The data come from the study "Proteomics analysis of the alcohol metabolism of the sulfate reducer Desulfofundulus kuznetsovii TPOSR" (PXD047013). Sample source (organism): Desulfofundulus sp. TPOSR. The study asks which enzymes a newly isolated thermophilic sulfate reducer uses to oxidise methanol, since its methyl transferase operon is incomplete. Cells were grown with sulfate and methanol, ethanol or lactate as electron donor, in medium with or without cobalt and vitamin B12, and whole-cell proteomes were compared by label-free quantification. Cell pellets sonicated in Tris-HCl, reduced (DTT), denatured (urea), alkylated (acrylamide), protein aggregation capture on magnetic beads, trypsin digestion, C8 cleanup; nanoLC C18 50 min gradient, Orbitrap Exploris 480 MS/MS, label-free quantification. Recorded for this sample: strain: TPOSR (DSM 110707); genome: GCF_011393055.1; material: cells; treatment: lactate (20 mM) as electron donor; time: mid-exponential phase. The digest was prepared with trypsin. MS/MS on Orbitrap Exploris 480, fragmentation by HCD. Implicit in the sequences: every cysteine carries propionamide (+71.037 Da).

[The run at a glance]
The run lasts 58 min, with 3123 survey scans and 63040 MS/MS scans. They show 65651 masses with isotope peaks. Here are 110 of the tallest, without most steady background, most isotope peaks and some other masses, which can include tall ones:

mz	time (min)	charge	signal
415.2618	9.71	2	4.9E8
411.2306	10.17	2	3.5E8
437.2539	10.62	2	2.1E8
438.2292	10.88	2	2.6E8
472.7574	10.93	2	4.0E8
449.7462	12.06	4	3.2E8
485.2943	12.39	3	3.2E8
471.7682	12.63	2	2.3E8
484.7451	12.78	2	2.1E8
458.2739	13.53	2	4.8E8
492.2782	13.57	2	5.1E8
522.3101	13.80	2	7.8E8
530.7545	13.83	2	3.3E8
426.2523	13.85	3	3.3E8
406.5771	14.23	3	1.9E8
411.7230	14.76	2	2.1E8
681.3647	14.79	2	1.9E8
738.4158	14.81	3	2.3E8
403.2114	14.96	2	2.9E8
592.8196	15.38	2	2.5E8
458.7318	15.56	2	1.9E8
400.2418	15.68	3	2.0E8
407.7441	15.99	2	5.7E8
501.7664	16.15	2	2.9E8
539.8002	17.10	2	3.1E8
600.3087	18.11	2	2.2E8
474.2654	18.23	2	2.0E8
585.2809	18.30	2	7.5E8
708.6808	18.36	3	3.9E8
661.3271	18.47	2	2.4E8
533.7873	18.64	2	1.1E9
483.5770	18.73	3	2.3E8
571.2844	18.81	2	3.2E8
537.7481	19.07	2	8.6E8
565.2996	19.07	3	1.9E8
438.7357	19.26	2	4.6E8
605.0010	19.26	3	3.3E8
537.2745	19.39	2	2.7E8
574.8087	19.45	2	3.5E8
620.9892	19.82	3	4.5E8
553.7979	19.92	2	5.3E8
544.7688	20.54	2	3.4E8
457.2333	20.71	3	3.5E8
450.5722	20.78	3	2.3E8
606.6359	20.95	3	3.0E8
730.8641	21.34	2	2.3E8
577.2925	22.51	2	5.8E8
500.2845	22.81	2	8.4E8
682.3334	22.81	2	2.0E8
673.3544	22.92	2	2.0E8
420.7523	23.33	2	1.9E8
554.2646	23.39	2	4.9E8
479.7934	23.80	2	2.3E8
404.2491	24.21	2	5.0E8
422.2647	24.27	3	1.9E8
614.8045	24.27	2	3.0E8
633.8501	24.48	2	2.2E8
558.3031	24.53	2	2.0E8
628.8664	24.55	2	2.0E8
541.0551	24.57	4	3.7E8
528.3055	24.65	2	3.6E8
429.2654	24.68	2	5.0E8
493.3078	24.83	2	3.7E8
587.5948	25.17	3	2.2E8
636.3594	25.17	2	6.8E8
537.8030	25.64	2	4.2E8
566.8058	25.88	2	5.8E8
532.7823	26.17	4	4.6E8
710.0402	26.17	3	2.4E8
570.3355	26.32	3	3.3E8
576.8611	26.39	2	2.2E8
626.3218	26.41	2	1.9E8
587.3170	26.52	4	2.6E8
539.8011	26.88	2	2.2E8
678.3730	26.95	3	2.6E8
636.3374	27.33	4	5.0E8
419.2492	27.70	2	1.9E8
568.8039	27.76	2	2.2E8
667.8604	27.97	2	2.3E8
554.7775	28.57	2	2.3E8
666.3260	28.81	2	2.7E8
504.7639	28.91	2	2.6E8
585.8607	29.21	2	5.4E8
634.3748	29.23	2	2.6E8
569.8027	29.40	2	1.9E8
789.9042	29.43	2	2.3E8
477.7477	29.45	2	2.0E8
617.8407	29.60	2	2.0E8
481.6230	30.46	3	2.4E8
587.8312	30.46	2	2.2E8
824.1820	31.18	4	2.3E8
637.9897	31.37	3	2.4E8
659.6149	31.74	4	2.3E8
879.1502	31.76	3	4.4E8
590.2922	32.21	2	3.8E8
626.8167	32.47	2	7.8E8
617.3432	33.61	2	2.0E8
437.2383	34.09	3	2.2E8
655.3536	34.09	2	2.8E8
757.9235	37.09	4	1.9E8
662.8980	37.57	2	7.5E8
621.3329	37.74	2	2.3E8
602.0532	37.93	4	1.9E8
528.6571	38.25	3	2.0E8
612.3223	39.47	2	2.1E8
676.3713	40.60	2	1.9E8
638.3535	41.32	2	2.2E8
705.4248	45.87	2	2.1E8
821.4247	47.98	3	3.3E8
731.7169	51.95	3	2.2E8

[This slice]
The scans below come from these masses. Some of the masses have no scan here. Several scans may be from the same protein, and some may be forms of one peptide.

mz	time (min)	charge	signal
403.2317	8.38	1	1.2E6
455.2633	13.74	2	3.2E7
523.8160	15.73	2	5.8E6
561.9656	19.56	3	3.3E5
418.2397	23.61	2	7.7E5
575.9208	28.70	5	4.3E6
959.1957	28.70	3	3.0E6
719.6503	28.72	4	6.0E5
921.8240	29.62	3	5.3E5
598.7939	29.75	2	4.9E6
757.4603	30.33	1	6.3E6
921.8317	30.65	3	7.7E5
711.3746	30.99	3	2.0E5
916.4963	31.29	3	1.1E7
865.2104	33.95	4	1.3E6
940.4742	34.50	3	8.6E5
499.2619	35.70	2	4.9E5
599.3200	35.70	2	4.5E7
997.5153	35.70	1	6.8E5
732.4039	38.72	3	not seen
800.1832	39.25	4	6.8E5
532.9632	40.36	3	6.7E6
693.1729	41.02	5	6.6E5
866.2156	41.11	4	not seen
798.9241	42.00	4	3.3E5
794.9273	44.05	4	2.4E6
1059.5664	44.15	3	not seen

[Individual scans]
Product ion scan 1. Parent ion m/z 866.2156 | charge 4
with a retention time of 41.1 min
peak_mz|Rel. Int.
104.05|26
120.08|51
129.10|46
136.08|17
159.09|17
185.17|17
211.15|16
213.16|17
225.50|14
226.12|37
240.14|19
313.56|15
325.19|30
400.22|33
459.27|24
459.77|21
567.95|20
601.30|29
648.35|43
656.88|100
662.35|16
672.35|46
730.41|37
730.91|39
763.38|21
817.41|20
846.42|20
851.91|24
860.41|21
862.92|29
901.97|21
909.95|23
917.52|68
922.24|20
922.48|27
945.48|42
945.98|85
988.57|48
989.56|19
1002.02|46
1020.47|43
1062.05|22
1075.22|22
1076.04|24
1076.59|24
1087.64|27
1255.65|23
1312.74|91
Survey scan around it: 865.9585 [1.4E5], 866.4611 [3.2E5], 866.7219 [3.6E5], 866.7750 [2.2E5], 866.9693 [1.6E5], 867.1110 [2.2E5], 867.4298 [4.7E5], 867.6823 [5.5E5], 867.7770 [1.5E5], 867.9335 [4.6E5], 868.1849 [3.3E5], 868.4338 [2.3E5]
Peak annotations:
mz,ion
104.05,imm M
120.08,imm F
136.08,imm Y
213.16,internal-VI
226.12,internal-PQ
240.14,b2-H2O
325.19,internal-PQV
400.22,b4
459.27,y7++
648.35,y11-NH3++
656.88,y11++
730.41,y12++
851.91,b15-NH3++
860.41,b15++
909.95,b16++
917.52,y7
945.48,b17++
945.98,b17++ isotope
988.57,y8
1002.02,b18++
1087.64,y9
1312.74,y11
Putative IDs: {"KEAAPYMQKEEDVISVALFPQVAPQFLKER": 0.45, "KEAAPYMQKEEDVLSVALFPQVAPQFLKER": 0.45}
I/L variants: identical fragment masses.
Source protein: Oxaloacetate decarboxylase, alpha subunit (SAMN02745219_00413, A0A1M6BJ42, Desulfofundulus thermosubterraneus)

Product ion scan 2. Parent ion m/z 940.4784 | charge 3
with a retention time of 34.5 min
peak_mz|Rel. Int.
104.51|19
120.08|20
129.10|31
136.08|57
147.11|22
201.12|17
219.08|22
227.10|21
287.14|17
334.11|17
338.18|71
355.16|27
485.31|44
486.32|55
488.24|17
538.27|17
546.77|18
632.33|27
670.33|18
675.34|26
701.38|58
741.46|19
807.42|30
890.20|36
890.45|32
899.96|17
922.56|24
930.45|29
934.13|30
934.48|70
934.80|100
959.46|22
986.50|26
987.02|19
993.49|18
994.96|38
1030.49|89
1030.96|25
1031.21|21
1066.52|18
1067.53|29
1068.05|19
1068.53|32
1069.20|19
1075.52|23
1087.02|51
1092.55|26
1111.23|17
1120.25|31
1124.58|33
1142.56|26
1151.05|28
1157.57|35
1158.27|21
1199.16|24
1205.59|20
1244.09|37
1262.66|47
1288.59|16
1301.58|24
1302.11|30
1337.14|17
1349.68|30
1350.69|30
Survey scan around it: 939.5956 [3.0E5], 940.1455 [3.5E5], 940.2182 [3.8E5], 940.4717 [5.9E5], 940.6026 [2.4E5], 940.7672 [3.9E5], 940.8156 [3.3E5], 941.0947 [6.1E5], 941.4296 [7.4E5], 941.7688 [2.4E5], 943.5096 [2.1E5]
Peak annotations:
mz,ion
129.10,y1-H2O
136.08,imm Y
147.11,y1
287.14,a3
488.24,b10-H2O++
538.27,b11-NH3++
546.77,b11++
670.33,b13-NH3++
675.34,y11++
934.13,precursor-H2O+++
934.48,precursor-NH3+++
993.49,b10
1066.52,y8
1067.53,y8 isotope
1068.53,y8 2nd isotope
1075.52,b11-NH3
1092.55,b11
1205.59,b22++
1262.66,y10
1337.14,y24-NH3++
1349.68,y11
1350.69,y11 isotope
Putative IDs: {"QEGAHAQATVVYTISPVHDLEYYVK picked at isotope +1": 0.75}
Source protein: Oxaloacetate decarboxylase, alpha subunit (SAMN02745219_00413, A0A1M6BJ42, Desulfofundulus thermosubterraneus), if the peptide is right

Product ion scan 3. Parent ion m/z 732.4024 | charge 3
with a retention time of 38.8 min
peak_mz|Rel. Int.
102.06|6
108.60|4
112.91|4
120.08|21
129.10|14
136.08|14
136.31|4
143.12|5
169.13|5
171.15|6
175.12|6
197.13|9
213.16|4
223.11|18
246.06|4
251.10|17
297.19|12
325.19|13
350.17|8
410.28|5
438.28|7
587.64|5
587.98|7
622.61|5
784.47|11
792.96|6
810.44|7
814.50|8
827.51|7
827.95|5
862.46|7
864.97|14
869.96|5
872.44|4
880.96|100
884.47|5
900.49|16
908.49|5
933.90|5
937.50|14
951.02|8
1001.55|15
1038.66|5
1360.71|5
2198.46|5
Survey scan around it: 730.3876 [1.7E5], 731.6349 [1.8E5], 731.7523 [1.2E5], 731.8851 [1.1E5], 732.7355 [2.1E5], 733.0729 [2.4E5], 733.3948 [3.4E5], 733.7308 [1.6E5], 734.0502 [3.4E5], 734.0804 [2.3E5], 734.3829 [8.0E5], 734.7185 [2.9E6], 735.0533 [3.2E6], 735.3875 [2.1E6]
Peak annotations: no assignments
Putative IDs: unknown

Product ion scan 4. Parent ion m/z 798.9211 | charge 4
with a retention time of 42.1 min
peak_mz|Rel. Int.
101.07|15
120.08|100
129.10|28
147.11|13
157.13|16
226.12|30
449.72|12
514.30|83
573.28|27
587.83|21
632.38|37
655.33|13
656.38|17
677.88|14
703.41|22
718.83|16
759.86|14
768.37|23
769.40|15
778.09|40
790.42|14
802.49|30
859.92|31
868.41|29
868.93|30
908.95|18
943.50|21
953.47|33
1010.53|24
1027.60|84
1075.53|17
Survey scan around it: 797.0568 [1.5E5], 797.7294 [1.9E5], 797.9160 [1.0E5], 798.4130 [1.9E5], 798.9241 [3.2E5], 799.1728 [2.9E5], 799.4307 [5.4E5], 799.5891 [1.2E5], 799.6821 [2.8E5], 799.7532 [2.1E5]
Peak annotations:
mz,ion
101.07,imm Q
120.08,imm F
129.10,y1-H2O
147.11,y1
226.12,internal-PQ
514.30,y9++
587.83,y10++
632.38,y5
703.41,y6
718.83,b12++
759.86,b13-NH3++
768.37,b13++
802.49,y7
859.92,b15-NH3++
868.41,b15++
908.95,b16-H2O++
953.47,b17++
1027.60,y9
Putative IDs: {"KEAAPYM[Oxidation]QKEEDVISVALFPQVAPQFLK": 0.45, "KEAAPYM[Oxidation]QKEEDVLSVALFPQVAPQFLK": 0.45}
I/L variants: identical fragment masses.
Source protein: Oxaloacetate decarboxylase, alpha subunit (SAMN02745219_00413, A0A1M6BJ42, Desulfofundulus thermosubterraneus)

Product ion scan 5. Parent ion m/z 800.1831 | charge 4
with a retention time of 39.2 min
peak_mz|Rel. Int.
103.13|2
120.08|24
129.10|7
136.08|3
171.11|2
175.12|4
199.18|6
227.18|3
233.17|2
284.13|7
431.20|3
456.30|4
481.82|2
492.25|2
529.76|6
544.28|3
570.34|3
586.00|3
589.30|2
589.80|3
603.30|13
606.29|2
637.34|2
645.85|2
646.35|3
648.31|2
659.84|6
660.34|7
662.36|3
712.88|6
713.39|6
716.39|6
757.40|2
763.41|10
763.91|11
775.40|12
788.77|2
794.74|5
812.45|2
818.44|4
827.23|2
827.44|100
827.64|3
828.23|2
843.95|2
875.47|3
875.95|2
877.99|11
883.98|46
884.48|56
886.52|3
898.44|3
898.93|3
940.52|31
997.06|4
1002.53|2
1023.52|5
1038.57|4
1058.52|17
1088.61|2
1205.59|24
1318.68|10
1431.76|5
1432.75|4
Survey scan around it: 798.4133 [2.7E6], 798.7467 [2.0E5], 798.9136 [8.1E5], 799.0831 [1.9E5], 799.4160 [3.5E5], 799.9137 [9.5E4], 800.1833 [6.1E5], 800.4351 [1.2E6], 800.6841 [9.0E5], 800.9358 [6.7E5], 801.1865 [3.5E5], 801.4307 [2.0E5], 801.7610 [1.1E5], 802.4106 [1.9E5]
Peak annotations:
mz,ion
120.08,imm F
171.11,internal-IG
175.12,y1
199.18,internal-IL-CO
227.18,internal-IL
284.13,internal-PAD
431.20,internal-PADF
456.30,y4
529.76,b10++
544.28,internal-PADFI
570.34,y5
603.30,b11++
659.84,b12++
660.34,b12++ isotope
662.36,y11++
712.88,y12++
713.39,y12++ isotope
716.39,b13++
757.40,b7-H2O
763.41,y13++
763.91,y13++ isotope
775.40,b7
818.44,y15-H2O++
827.44,y15++
875.47,y16-NH3++
883.98,y16++
884.48,y16++ isotope
940.52,y17++
997.06,y18++
1038.57,y9
1058.52,b10
1205.59,b11
1318.68,b12
1431.76,b13
Putative IDs: {"KLFEEGAPADFILIGATTREPEEINPAIR": 0.99}
Source protein: endopeptidase La (SAMN02745219_00817, A0A1M6D3Z8, Desulfofundulus thermosubterraneus)

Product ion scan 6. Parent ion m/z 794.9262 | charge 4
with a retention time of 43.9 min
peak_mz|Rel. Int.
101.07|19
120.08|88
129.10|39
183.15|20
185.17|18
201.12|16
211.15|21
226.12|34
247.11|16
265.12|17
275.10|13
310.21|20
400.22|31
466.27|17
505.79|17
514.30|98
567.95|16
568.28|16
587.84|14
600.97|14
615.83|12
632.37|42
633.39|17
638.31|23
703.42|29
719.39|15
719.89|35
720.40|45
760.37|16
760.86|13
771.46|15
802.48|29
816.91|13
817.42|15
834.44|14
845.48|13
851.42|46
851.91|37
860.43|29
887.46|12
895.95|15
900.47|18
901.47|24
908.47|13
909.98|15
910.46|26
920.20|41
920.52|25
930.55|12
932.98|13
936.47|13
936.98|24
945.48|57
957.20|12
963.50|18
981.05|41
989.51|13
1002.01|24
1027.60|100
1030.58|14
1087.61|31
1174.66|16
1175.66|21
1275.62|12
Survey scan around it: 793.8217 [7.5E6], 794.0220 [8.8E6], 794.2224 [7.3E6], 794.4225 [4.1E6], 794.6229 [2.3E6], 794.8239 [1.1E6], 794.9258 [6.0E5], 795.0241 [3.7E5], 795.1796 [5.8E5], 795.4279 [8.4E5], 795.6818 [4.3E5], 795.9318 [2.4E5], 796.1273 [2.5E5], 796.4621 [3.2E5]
Peak annotations:
mz,ion
101.07,imm Q
120.08,imm F
129.10,y1-H2O
201.12,internal-IS
226.12,internal-PQ
400.22,b4
505.79,y9-NH3++
514.30,y9++
587.84,y10++
632.37,y5
703.42,y6
760.37,b13++
802.48,y7
816.91,b14++
851.42,b15-H2O++
851.91,b15-NH3++
860.43,b15++
930.55,y8
936.47,b17-H2O++
936.98,b17-H2O++ isotope
945.48,b17++
1002.01,b18++
1027.60,y9
1174.66,y10
1175.66,y10 isotope
Putative IDs: {"KEAAPYMQKEEDVISVALFPQVAPQFLK": 0.45, "KEAAPYMQKEEDVLSVALFPQVAPQFLK": 0.45}
I/L variants: identical fragment masses.
Source protein: Oxaloacetate decarboxylase, alpha subunit (SAMN02745219_00413, A0A1M6BJ42, Desulfofundulus thermosubterraneus)

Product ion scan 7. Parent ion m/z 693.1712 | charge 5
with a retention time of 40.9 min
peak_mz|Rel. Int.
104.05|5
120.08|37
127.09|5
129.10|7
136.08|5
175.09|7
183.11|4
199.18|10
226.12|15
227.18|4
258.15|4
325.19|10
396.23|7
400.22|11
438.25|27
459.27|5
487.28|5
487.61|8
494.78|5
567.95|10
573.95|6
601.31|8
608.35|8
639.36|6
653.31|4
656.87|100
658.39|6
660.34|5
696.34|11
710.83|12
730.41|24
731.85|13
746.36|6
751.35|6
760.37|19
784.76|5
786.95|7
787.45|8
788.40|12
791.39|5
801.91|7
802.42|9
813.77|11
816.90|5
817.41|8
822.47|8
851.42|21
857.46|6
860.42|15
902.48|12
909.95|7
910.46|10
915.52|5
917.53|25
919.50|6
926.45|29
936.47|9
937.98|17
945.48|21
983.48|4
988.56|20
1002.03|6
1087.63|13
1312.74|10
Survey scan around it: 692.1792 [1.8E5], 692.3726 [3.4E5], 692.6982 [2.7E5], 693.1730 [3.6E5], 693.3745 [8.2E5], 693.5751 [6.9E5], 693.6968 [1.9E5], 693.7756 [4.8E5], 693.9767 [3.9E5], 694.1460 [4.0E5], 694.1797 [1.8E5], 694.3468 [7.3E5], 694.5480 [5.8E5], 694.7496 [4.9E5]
Peak annotations:
mz,ion
104.05,imm M
120.08,imm F
136.08,imm Y
226.12,internal-PQ
258.15,b2
325.19,internal-PQV
396.23,internal-PQVA
400.22,b4
438.25,y11+++
459.27,y7++
487.28,y12+++
487.61,y12+++ isotope
494.78,y8++
573.95,b15+++
608.35,y10++
653.31,b11++
656.87,y11++
660.34,b6
710.83,b12++
730.41,y12++
751.35,b13-H2O++
760.37,b13++
786.95,y13++
787.45,y13++ isotope
791.39,b7
816.90,b14++
822.47,y14++
851.42,b15-H2O++
860.42,b15++
909.95,b16++
910.46,b16++ isotope
915.52,y16++
917.53,y7
936.47,b17-H2O++
945.48,b17++
988.56,y8
1002.03,b18++
1087.63,y9
1312.74,y11
Putative IDs: {"KEAAPYMQKEEDVISVALFPQVAPQFLKER": 0.50, "KEAAPYMQKEEDVLSVALFPQVAPQFLKER": 0.50}
I/L variants: identical fragment masses.
Source protein: Oxaloacetate decarboxylase, alpha subunit (SAMN02745219_00413, A0A1M6BJ42, Desulfofundulus thermosubterraneus)

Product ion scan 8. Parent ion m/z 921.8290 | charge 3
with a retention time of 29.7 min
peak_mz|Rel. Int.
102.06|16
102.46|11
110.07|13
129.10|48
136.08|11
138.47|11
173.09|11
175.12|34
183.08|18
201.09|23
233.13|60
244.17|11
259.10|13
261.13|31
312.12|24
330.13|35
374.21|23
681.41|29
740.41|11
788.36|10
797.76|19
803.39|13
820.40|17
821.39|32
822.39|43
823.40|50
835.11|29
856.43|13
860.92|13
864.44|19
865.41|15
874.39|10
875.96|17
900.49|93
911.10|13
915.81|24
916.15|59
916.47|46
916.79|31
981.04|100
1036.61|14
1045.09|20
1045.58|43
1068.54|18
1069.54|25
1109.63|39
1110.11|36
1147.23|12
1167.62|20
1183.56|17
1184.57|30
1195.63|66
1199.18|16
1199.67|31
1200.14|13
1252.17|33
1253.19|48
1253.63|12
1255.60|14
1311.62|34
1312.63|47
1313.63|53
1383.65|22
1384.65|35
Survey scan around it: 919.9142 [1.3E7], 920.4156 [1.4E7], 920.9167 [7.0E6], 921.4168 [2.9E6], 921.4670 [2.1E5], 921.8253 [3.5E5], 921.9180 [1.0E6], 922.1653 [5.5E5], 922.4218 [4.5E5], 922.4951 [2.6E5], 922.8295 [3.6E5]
Peak annotations:
mz,ion
102.06,imm E
175.12,y1
233.13,a2
261.13,b2
374.21,b3
681.41,y7
803.39,b7
835.11,y23+++
864.44,b15++
875.96,y16++
900.49,precursor-CH4SO+++
915.81,precursor-H2O+++
916.15,precursor-NH3+++
981.04,y18++
1036.61,y10
1045.09,y19++
1195.63,y22++
1252.17,y23++
Putative IDs: {"M[Oxidation]IIGDEKPITCRPADLLEPGLPAAR": 0.90}
Source protein: Oxaloacetate decarboxylase, alpha subunit (SAMN02745219_00413, A0A1M6BJ42, Desulfofundulus thermosubterraneus)

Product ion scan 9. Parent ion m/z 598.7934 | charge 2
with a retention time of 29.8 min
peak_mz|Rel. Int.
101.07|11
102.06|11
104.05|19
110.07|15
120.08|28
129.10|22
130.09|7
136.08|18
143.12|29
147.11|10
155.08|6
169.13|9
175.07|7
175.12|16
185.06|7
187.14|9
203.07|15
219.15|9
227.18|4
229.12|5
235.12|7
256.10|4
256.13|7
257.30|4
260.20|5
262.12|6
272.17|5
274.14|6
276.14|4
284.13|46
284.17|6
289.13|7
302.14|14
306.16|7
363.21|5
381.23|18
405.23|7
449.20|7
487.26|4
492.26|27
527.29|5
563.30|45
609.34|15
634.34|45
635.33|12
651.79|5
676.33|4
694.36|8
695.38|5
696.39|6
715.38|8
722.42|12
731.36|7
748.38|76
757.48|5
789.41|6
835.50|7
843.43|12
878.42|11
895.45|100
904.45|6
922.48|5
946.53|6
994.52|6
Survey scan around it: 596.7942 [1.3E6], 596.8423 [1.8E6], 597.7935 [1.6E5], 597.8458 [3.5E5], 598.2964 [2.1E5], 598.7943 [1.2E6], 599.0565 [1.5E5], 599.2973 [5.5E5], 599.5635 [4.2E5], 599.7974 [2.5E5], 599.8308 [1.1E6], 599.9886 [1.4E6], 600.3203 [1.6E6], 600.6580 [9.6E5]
Peak annotations:
mz,ion
104.05,imm M
120.08,imm F
175.07,a2
175.12,y1
185.06,b2-H2O
203.07,b2
262.12,internal-FN
274.14,a3
284.13,b3-H2O
289.13,y2-NH3
302.14,b3
306.16,y2
405.23,y3
449.20,b4
492.26,y4
563.30,y5
634.34,y6
748.38,y7
878.42,y8-NH3
895.45,y8
994.52,y9
Putative IDs: {"DSVFNAASVMR": 0.99}
Source protein: endopeptidase La (SAMN02745219_00817, A0A1M6D3Z8, Desulfofundulus thermosubterraneus)

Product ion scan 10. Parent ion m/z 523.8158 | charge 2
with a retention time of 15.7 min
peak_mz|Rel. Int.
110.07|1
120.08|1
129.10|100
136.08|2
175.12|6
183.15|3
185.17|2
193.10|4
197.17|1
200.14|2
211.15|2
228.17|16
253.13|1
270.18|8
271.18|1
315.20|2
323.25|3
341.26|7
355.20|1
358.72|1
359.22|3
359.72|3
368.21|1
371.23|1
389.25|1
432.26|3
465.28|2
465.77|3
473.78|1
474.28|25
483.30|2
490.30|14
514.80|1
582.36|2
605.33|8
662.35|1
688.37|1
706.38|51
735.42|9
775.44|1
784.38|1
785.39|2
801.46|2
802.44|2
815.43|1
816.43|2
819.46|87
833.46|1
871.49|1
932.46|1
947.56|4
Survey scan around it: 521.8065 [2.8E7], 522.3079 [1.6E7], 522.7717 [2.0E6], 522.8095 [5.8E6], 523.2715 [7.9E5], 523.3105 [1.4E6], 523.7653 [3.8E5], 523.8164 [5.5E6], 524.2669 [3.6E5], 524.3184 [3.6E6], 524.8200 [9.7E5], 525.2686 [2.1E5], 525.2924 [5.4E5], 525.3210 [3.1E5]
Peak annotations:
mz,ion
175.12,y1
211.15,b2-NH3
228.17,b2
323.25,b3-H2O
341.26,b3
389.25,y3
465.28,y8-H2O++
465.77,y8-NH3++
474.28,y8++
490.30,y4
605.33,y5
688.37,y6-H2O
706.38,y6
802.44,y7-NH3
819.46,y7
947.56,y8
Putative IDs: {"VKITDTTLR": 0.99}
Source protein: Oxaloacetate decarboxylase, alpha subunit (SAMN02745219_00413, A0A1M6BJ42, Desulfofundulus thermosubterraneus)

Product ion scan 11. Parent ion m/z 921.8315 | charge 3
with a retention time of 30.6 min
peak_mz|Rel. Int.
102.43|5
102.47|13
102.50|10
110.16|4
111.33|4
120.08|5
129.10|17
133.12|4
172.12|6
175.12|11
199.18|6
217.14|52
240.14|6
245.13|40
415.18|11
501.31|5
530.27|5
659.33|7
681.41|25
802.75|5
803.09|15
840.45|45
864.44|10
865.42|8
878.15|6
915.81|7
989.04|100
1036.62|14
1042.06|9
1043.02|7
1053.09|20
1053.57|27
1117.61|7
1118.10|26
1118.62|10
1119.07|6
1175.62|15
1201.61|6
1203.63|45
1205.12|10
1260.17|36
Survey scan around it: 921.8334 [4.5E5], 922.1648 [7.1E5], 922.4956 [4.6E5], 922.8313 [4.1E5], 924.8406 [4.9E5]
Peak annotations:
mz,ion
175.12,y1
217.14,a2
240.14,internal-PAA
245.13,b2
415.18,internal-IGDE
530.27,b5
681.41,y7
802.75,y22+++
840.45,y23+++
864.44,b15++
878.15,y24+++
915.81,precursor-H2O+++
989.04,y18++
1036.62,y10
1053.09,y19++
1117.61,y20++
1119.07,b20++
1175.62,b21++
1203.63,y22++
1260.17,y23++
Putative IDs: {"MIIGDEKP[Oxidation]ITCRPADLLEPGLPAAR": 0.20, "MIIGDEKPITCRP[Oxidation]ADLLEPGLPAAR": 0.20}
The site of the modification is ambiguous.
Source protein: Oxaloacetate decarboxylase, alpha subunit (SAMN02745219_00413, A0A1M6BJ42, Desulfofundulus thermosubterraneus), if the peptide is right

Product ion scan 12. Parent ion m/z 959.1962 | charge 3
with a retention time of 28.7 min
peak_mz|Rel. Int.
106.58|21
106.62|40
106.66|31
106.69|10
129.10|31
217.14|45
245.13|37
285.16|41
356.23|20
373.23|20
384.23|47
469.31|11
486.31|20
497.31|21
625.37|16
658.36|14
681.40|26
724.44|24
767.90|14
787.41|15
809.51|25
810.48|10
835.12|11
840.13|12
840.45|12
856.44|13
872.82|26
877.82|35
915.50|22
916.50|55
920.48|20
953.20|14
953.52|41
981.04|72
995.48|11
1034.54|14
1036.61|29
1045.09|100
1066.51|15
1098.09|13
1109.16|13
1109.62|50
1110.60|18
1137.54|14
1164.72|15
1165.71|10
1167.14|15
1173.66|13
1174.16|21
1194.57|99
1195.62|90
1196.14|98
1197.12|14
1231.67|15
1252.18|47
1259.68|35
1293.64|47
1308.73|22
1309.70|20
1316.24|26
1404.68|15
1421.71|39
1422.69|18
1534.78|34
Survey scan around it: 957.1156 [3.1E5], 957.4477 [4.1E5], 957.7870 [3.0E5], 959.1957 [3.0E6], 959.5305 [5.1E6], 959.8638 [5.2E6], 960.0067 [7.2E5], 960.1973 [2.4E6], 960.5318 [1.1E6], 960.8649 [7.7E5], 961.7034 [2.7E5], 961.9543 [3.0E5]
Against scan 8, this peptide measures about 112.10 Da heavier. Shared peaks include that scan's y7, y10, y18++, y19++, y23++ and y23+++. Shifted by that mass, divided by the ion's charge: scan 8's b2 to 373.23 (b3 here), b3 to 486.31 (b4 here), b7 to 915.50 (b8 here), b15++ to 920.48 (b16++ here).
Peak annotations:
mz,ion
373.23,b3
486.31,b4
658.36,b6
681.40,y7
787.41,b7
835.12,y23+++
872.82,y24+++
915.50,b8
916.50,y25+++
920.48,b16++
953.20,precursor-H2O+++
953.52,precursor-NH3+++
981.04,y18++
1036.61,y10
1045.09,y19++
1098.09,b19++
1109.62,y20++
1167.14,y21++
1231.67,b22++
1252.18,y23++
1308.73,y24++
Putative IDs: {"KMIIGDEKPITCRPADLLEPGLPAAR": 0.90}
Source protein: Oxaloacetate decarboxylase, alpha subunit (SAMN02745219_00413, A0A1M6BJ42, Desulfofundulus thermosubterraneus)

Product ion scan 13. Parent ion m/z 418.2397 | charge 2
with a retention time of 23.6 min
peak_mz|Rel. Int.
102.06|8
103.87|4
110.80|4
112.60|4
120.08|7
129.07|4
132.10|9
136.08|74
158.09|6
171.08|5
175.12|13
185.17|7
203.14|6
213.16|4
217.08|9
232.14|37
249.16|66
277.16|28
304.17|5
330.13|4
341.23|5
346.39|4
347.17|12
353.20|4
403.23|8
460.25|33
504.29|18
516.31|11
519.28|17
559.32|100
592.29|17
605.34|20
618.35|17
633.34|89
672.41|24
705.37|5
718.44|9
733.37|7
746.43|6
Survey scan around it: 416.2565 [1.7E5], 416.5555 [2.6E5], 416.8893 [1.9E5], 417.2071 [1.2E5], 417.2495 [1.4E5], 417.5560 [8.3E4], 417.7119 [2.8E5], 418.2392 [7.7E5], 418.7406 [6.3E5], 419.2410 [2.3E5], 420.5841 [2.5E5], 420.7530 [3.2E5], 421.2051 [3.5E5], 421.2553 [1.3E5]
Peak annotations:
mz,ion
136.08,imm Y
158.09,y1-NH3
175.12,y1
185.17,internal-LV-CO
213.16,internal-LV
232.14,y2
249.16,a2
277.16,b2
347.17,y3
460.25,y4
559.32,y5
672.41,y6
Putative IDs: {"YLVLDGR": 0.99}
Source protein: Thymidylate kinase (tmk, A0A1M6HUM2, Desulfofundulus thermosubterraneus)

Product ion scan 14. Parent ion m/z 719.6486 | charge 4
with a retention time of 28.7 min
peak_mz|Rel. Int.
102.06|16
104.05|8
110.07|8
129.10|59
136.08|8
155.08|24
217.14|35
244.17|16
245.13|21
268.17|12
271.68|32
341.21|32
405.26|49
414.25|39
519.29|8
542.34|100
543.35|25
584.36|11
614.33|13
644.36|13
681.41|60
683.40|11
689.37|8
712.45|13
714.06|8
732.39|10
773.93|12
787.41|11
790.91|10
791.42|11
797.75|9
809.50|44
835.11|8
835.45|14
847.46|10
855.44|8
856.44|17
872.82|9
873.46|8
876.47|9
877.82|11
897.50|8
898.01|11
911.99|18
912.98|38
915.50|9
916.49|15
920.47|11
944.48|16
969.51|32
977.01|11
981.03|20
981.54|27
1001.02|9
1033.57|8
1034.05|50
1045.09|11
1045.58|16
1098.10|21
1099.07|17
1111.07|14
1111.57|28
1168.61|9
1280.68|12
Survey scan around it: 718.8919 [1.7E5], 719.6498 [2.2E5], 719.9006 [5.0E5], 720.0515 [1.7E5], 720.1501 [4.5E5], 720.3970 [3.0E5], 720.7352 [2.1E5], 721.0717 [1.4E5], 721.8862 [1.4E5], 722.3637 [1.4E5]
The same neutral mass and time as scan 12, whose b16++, b19++, y7, y18++, y19++, y23+++, y24+++ and y25+++ recur. So this is probably the same peptide, although on its own this scan gives no match.
Peak annotations: no assignments
Putative IDs: none found

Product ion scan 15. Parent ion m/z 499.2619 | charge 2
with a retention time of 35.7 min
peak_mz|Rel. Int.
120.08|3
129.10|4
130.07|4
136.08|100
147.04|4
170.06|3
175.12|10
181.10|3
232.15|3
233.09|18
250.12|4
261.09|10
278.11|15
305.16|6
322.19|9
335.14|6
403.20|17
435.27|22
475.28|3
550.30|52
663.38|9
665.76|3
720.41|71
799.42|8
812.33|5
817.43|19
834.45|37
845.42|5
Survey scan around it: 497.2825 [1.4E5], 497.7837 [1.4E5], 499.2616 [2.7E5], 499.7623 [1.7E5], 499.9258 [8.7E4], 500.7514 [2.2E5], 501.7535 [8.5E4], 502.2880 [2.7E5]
Peak annotations:
mz,ion
120.08,imm F
136.08,imm Y
175.12,y1
250.12,a2
261.09,b2-NH3
278.11,b2
305.16,y2-NH3
322.19,y2
335.14,b3
435.27,y3
550.30,y4
663.38,y5
720.41,y6
817.43,y7-NH3
834.45,y7
Putative IDs: {"YNGLDIFR": 0.99}
Source protein: Oxaloacetate decarboxylase, alpha subunit (SAMN02745219_00413, A0A1M6BJ42, Desulfofundulus thermosubterraneus)

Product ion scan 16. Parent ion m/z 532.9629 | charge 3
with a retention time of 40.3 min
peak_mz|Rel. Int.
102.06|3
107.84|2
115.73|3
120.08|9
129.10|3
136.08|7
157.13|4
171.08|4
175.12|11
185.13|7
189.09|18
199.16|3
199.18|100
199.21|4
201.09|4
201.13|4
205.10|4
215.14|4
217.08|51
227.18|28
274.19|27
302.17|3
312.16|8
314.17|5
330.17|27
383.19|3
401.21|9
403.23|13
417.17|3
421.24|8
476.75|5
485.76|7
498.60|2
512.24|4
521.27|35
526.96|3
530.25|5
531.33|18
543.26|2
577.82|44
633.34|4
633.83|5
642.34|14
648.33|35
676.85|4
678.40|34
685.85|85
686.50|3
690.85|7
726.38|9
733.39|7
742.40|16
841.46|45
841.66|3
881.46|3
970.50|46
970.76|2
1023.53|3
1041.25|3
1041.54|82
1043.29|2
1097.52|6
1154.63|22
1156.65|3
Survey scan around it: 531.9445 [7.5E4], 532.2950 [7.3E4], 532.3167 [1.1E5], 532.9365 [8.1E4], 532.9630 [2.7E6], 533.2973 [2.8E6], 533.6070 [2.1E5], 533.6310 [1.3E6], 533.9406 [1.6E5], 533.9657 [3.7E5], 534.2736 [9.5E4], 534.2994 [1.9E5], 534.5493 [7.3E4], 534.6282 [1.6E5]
Peak annotations:
mz,ion
102.06,imm E
120.08,imm F
136.08,imm Y
157.13,internal-IA-CO
175.12,y1
185.13,internal-IA
189.09,internal-SE-CO
199.18,a2
201.09,internal-AE
201.13,internal-LS
217.08,internal-SE
227.18,b2
274.19,y2
312.16,internal-LSE-H2O
314.17,internal-EIA
330.17,internal-LSE
401.21,internal-SEIA
403.23,y3
421.24,y6++
476.75,y7-H2O++
485.76,y7++
521.27,y8++
526.96,precursor-H2O+++
531.33,y4
577.82,y9++
633.34,y10-H2O++
633.83,y10-H2O++ isotope
642.34,y10++
676.85,y11-H2O++
678.40,y5
685.85,y11++
733.39,y12-H2O++
742.40,y12++
841.46,y6
970.50,y7
1023.53,y8-H2O
1041.54,y8
1154.63,y9
Putative IDs: {"LLSEIAEYFKEVR": 0.99}
Source protein: Oxaloacetate decarboxylase, alpha subunit (SAMN02745219_00413, A0A1M6BJ42, Desulfofundulus thermosubterraneus)

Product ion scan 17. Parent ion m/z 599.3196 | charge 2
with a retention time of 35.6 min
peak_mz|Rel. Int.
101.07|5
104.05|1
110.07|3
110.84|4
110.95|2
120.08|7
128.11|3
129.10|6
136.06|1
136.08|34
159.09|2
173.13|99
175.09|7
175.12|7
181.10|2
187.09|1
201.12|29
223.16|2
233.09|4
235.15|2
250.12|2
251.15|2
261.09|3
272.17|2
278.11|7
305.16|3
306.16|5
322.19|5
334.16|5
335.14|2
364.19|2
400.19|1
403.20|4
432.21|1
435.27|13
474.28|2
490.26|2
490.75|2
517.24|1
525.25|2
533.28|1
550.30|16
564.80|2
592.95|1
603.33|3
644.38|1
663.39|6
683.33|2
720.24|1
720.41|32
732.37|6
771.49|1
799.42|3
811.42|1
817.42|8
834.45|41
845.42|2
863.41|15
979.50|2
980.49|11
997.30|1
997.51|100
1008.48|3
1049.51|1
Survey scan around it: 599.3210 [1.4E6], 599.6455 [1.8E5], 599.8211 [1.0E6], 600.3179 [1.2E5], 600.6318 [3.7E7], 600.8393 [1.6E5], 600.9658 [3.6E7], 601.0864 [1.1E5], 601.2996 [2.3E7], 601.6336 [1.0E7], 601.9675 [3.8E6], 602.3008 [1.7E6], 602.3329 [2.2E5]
Against scan 15, this peptide measures about 200.12 Da heavier. The two peak together, so the shorter may have broken off the longer in the ion source. Shared peaks include that scan's y1, y2, y3, y4, y5, y6 and y7.
Peak annotations:
mz,ion
120.08,imm F
136.08,imm Y
173.13,a2
175.12,y1
201.12,b2
250.12,internal-YN-CO
278.11,internal-YN
305.16,y2-NH3
322.19,y2
335.14,internal-YNG
364.19,b3
400.19,internal-NGLD
435.27,y3
490.26,y8-H2O++
490.75,y8-NH3++
517.24,b5-H2O
533.28,y4-NH3
550.30,y4
663.39,y5
720.41,y6
817.42,y7-NH3
834.45,y7
979.50,y8-H2O
980.49,y8-NH3
997.51,y8
Putative IDs: {"TVYNGLDIFR": 0.99}
Source protein: Oxaloacetate decarboxylase, alpha subunit (SAMN02745219_00413, A0A1M6BJ42, Desulfofundulus thermosubterraneus)

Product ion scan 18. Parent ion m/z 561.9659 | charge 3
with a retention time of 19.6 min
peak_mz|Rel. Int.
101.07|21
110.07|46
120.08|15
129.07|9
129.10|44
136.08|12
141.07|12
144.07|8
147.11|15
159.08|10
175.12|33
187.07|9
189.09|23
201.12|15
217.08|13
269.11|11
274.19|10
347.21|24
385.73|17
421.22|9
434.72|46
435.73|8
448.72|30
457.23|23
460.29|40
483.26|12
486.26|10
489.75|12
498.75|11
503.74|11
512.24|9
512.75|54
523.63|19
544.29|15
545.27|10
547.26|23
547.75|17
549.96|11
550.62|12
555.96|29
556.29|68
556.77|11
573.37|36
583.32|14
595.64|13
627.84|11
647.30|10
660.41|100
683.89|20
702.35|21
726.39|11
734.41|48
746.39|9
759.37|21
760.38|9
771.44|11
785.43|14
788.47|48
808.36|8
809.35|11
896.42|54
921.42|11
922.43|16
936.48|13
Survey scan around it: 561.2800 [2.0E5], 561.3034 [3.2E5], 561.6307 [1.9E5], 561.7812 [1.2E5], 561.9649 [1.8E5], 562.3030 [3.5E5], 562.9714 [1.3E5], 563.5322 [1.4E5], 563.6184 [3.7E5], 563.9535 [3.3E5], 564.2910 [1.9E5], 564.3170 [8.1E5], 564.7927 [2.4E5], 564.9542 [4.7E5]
Peak annotations:
mz,ion
101.07,imm Q
110.07,imm H
175.12,y1
189.09,a2
201.12,internal-SL
217.08,b2
347.21,y3
385.73,y7-H2O++
448.72,b8++
460.29,y4
483.26,y9-NH3++
503.74,b9-H2O++
512.75,b9++
523.63,y14+++
547.26,b10-H2O++
547.75,b10-NH3++
555.96,precursor-H2O+++
556.29,precursor-NH3+++
573.37,y5
660.41,y6
683.89,y12++
702.35,b6
734.41,y13++
746.39,b14-H2O++
759.37,b7
771.44,y7-NH3
788.47,y7
896.42,b8
Putative IDs: {"DTTLRDGHQSLLATR": 0.99}
Source protein: Oxaloacetate decarboxylase, alpha subunit (SAMN02745219_00413, A0A1M6BJ42, Desulfofundulus thermosubterraneus)

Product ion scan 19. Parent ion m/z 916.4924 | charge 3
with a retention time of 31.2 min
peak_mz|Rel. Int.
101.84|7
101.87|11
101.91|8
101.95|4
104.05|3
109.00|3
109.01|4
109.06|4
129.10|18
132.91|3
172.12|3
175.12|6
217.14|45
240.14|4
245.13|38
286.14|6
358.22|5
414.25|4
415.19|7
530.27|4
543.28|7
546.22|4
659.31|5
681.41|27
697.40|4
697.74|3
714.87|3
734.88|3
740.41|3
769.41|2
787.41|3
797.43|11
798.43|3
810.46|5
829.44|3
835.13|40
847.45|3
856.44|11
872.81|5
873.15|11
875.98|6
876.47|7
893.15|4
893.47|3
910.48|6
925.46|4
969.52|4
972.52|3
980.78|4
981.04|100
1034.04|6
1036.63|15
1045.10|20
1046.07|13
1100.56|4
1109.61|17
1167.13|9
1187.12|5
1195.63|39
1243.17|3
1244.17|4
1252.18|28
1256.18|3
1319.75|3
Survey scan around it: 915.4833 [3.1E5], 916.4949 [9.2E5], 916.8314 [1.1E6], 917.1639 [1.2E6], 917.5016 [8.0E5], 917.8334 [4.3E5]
Relative to scan 8, the neutral mass is about 16.01 Da lighter. The peaks in common include that scan's y7, y10, y16++, y18++, y19++, y22++, y23++ and y23+++. Shifted by that mass, divided by the ion's charge: scan 8's b15++ to 856.44.
Peak annotations:
mz,ion
104.05,imm M
175.12,y1
217.14,a2
240.14,internal-PAA
245.13,b2
286.14,internal-IGD
358.22,b3
414.25,y4
415.19,internal-IGDE
530.27,b5
659.31,b6
681.41,y7
714.87,b12++
769.41,b7-H2O
787.41,b7
810.46,y8
835.13,y23+++
856.44,b15++
875.98,y16++
876.47,y16++ isotope
910.48,precursor-H2O+++
969.52,b17++
972.52,y18-NH3++
981.04,y18++
1034.04,b18++
1036.63,y10
1045.10,y19++
1109.61,y20++
1167.13,y21++
1187.12,y22-NH3++
1195.63,y22++
1243.17,y23-H2O++
1252.18,y23++
1319.75,y13
Putative IDs: {"MIIGDEKPITCRPADLLEPGLPAAR": 0.99}
Source protein: Oxaloacetate decarboxylase, alpha subunit (SAMN02745219_00413, A0A1M6BJ42, Desulfofundulus thermosubterraneus)

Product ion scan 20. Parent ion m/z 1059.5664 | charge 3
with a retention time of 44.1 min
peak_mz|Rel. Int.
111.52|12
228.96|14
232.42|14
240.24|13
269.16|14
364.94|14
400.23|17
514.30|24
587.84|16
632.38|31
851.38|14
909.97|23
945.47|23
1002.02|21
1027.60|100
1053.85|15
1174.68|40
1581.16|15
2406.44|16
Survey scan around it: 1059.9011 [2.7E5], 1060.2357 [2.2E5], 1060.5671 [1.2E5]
Peak annotations:
mz,ion
400.23,b4
514.30,y9++
587.84,y10++
632.38,y5
909.97,b16++
945.47,b17++
1002.02,b18++
1027.60,y9
1174.68,y10
Putative IDs: {"KEAAPYMQKEEDVISVALFPQVAPQFLK": 0.30, "KEAAPYMQKEEDVLSVALFPQVAPQFLK": 0.30}
I/L variants: identical fragment masses.
Source protein: Oxaloacetate decarboxylase, alpha subunit (SAMN02745219_00413, A0A1M6BJ42, Desulfofundulus thermosubterraneus), if the peptide is right

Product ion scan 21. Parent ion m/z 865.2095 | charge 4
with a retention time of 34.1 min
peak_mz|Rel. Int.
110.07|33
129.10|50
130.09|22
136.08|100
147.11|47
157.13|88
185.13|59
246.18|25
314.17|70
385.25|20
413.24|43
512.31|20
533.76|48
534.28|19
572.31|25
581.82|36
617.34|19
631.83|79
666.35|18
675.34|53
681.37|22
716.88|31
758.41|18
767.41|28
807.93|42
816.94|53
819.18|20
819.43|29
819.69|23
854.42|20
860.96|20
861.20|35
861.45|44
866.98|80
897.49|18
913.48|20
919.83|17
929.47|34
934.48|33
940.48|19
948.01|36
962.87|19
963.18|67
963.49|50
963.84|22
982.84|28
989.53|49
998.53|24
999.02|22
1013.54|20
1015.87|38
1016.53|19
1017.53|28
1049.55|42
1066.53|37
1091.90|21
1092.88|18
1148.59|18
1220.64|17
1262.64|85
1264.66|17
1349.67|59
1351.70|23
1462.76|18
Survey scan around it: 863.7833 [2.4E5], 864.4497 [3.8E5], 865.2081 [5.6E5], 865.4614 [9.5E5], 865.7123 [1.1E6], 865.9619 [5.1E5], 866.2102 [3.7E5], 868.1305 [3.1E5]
Peak annotations:
mz,ion
110.07,imm H
129.10,y1-H2O
130.09,y1-NH3
136.08,imm Y
147.11,y1
157.13,a2
185.13,b2
246.18,y2
314.17,b3
385.25,a4
413.24,b4
512.31,b5
533.76,y8++
572.31,y4
581.82,b11++
617.34,b12++
631.83,y10++
666.35,y11-H2O++
675.34,y11++
681.37,b13++
716.88,b14++
758.41,b15-H2O++
767.41,b15++
807.93,b16-H2O++
816.94,b16++
819.18,y29++++
819.43,y29++++ isotope
819.69,y29++++ 2nd isotope
860.96,precursor-NH3++++
897.49,b8
913.48,y15++
919.83,b26+++
929.47,y7
948.01,b18++
982.84,y26+++
989.53,b19-H2O++
998.53,b19++
1013.54,y17++
1015.87,y27+++
1066.53,y8
1091.90,y29+++
1148.59,y20++
1262.64,y10
1349.67,y11
1462.76,y12
Putative IDs: {"AIEVVKQEGAHAQATVVYTISPVHDLEYYVK": 0.99}
Source protein: Oxaloacetate decarboxylase, alpha subunit (SAMN02745219_00413, A0A1M6BJ42, Desulfofundulus thermosubterraneus)

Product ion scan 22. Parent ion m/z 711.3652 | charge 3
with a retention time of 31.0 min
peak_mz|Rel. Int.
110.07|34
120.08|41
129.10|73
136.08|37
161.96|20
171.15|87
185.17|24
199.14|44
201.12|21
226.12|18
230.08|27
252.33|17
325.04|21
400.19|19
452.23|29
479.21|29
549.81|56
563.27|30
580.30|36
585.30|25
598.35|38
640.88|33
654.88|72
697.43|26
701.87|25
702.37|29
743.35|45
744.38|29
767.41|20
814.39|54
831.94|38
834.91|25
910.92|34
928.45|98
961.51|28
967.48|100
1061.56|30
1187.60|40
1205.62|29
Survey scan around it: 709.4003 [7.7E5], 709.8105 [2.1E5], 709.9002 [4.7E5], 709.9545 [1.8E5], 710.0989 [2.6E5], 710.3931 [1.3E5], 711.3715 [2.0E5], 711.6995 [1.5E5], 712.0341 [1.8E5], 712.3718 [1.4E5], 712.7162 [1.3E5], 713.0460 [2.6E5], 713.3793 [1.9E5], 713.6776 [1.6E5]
Peak annotations:
mz,ion
120.08,imm F
136.08,imm Y
171.15,a2
199.14,b2
452.23,y4
743.35,y6
814.39,y7
831.94,b15-H2O++
910.92,y16++
967.48,y17++
1187.60,b11-H2O
1205.62,b11
Putative IDs: {"VVISDRFVDSSLAYQGYGR": 0.90}
Source protein: Thymidylate kinase (tmk, A0A1M6HUM2, Desulfofundulus thermosubterraneus)

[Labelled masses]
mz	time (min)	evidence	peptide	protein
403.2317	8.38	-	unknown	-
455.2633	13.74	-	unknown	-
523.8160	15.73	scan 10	VKITDTTLR	Oxaloacetate decarboxylase, alpha subunit (A0A1M6BJ42)
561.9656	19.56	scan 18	DTTLRDGHQSLLATR	Oxaloacetate decarboxylase, alpha subunit (A0A1M6BJ42)
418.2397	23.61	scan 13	YLVLDGR	tmk
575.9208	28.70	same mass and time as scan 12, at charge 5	KMIIGDEKPITCRPADLLEPGLPAAR	Oxaloacetate decarboxylase, alpha subunit (A0A1M6BJ42)
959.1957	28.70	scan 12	KMIIGDEKPITCRPADLLEPGLPAAR	Oxaloacetate decarboxylase, alpha subunit (A0A1M6BJ42)
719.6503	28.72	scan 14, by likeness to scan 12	KMIIGDEKPITCRPADLLEPGLPAAR	Oxaloacetate decarboxylase, alpha subunit (A0A1M6BJ42)
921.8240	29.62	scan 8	M[Oxidation]IIGDEKPITCRPADLLEPGLPAAR	Oxaloacetate decarboxylase, alpha subunit (A0A1M6BJ42)
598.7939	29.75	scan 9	DSVFNAASVMR	endopeptidase La (A0A1M6D3Z8)
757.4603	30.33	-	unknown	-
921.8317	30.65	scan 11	MIIGDEKP[Oxidation]ITCRPADLLEPGLPAAR (only a guess)	Oxaloacetate decarboxylase, alpha subunit (A0A1M6BJ42), if the peptide is right
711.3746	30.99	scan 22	VVISDRFVDSSLAYQGYGR	tmk
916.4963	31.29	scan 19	MIIGDEKPITCRPADLLEPGLPAAR	Oxaloacetate decarboxylase, alpha subunit (A0A1M6BJ42)
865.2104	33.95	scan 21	AIEVVKQEGAHAQATVVYTISPVHDLEYYVK	Oxaloacetate decarboxylase, alpha subunit (A0A1M6BJ42)
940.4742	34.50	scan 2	QEGAHAQATVVYTISPVHDLEYYVK picked at isotope +1 (uncertain)	Oxaloacetate decarboxylase, alpha subunit (A0A1M6BJ42), if the peptide is right
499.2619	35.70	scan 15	YNGLDIFR	Oxaloacetate decarboxylase, alpha subunit (A0A1M6BJ42)
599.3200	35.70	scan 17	TVYNGLDIFR	Oxaloacetate decarboxylase, alpha subunit (A0A1M6BJ42)
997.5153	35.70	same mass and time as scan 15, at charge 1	YNGLDIFR	Oxaloacetate decarboxylase, alpha subunit (A0A1M6BJ42)
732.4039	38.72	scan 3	unknown	-
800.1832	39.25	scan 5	KLFEEGAPADFILIGATTREPEEINPAIR	endopeptidase La (A0A1M6D3Z8)
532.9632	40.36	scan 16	LLSEIAEYFKEVR	Oxaloacetate decarboxylase, alpha subunit (A0A1M6BJ42)
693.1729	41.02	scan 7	KEAAPYMQKEEDVISVALFPQVAPQFLKER (I or L uncertain)	Oxaloacetate decarboxylase, alpha subunit (A0A1M6BJ42)
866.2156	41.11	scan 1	KEAAPYMQKEEDVISVALFPQVAPQFLKER (I or L uncertain)	Oxaloacetate decarboxylase, alpha subunit (A0A1M6BJ42)
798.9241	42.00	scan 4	KEAAPYM[Oxidation]QKEEDVISVALFPQVAPQFLK (I or L uncertain)	Oxaloacetate decarboxylase, alpha subunit (A0A1M6BJ42)
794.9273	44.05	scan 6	KEAAPYMQKEEDVISVALFPQVAPQFLK (I or L uncertain)	Oxaloacetate decarboxylase, alpha subunit (A0A1M6BJ42)
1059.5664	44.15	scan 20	KEAAPYMQKEEDVISVALFPQVAPQFLK (only a guess)	Oxaloacetate decarboxylase, alpha subunit (A0A1M6BJ42), if the peptide is right

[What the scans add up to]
- Scans 1, 4, 6, 7, 8, 10, 12, 15, 16, 17, 18, 19 and 21: 10 peptides of Oxaloacetate decarboxylase, alpha subunit (SAMN02745219_00413, A0A1M6BJ42, Desulfofundulus thermosubterraneus). These scans cover residues 7-25, 107-116, 130-160, 264-276 and 387-442 of its 463 residues. Scans 2, 11 and 20 may belong here too.
- Scans 5 and 9: 2 peptides of endopeptidase La (SAMN02745219_00817, A0A1M6D3Z8, Desulfofundulus thermosubterraneus). These scans cover residues 337-365 and 511-521 of its 637 residues.
- Scans 13 and 22: 2 peptides of Thymidylate kinase (tmk, A0A1M6HUM2, Desulfofundulus thermosubterraneus). These scans cover residues 91-109 and 179-185 of its 203 residues.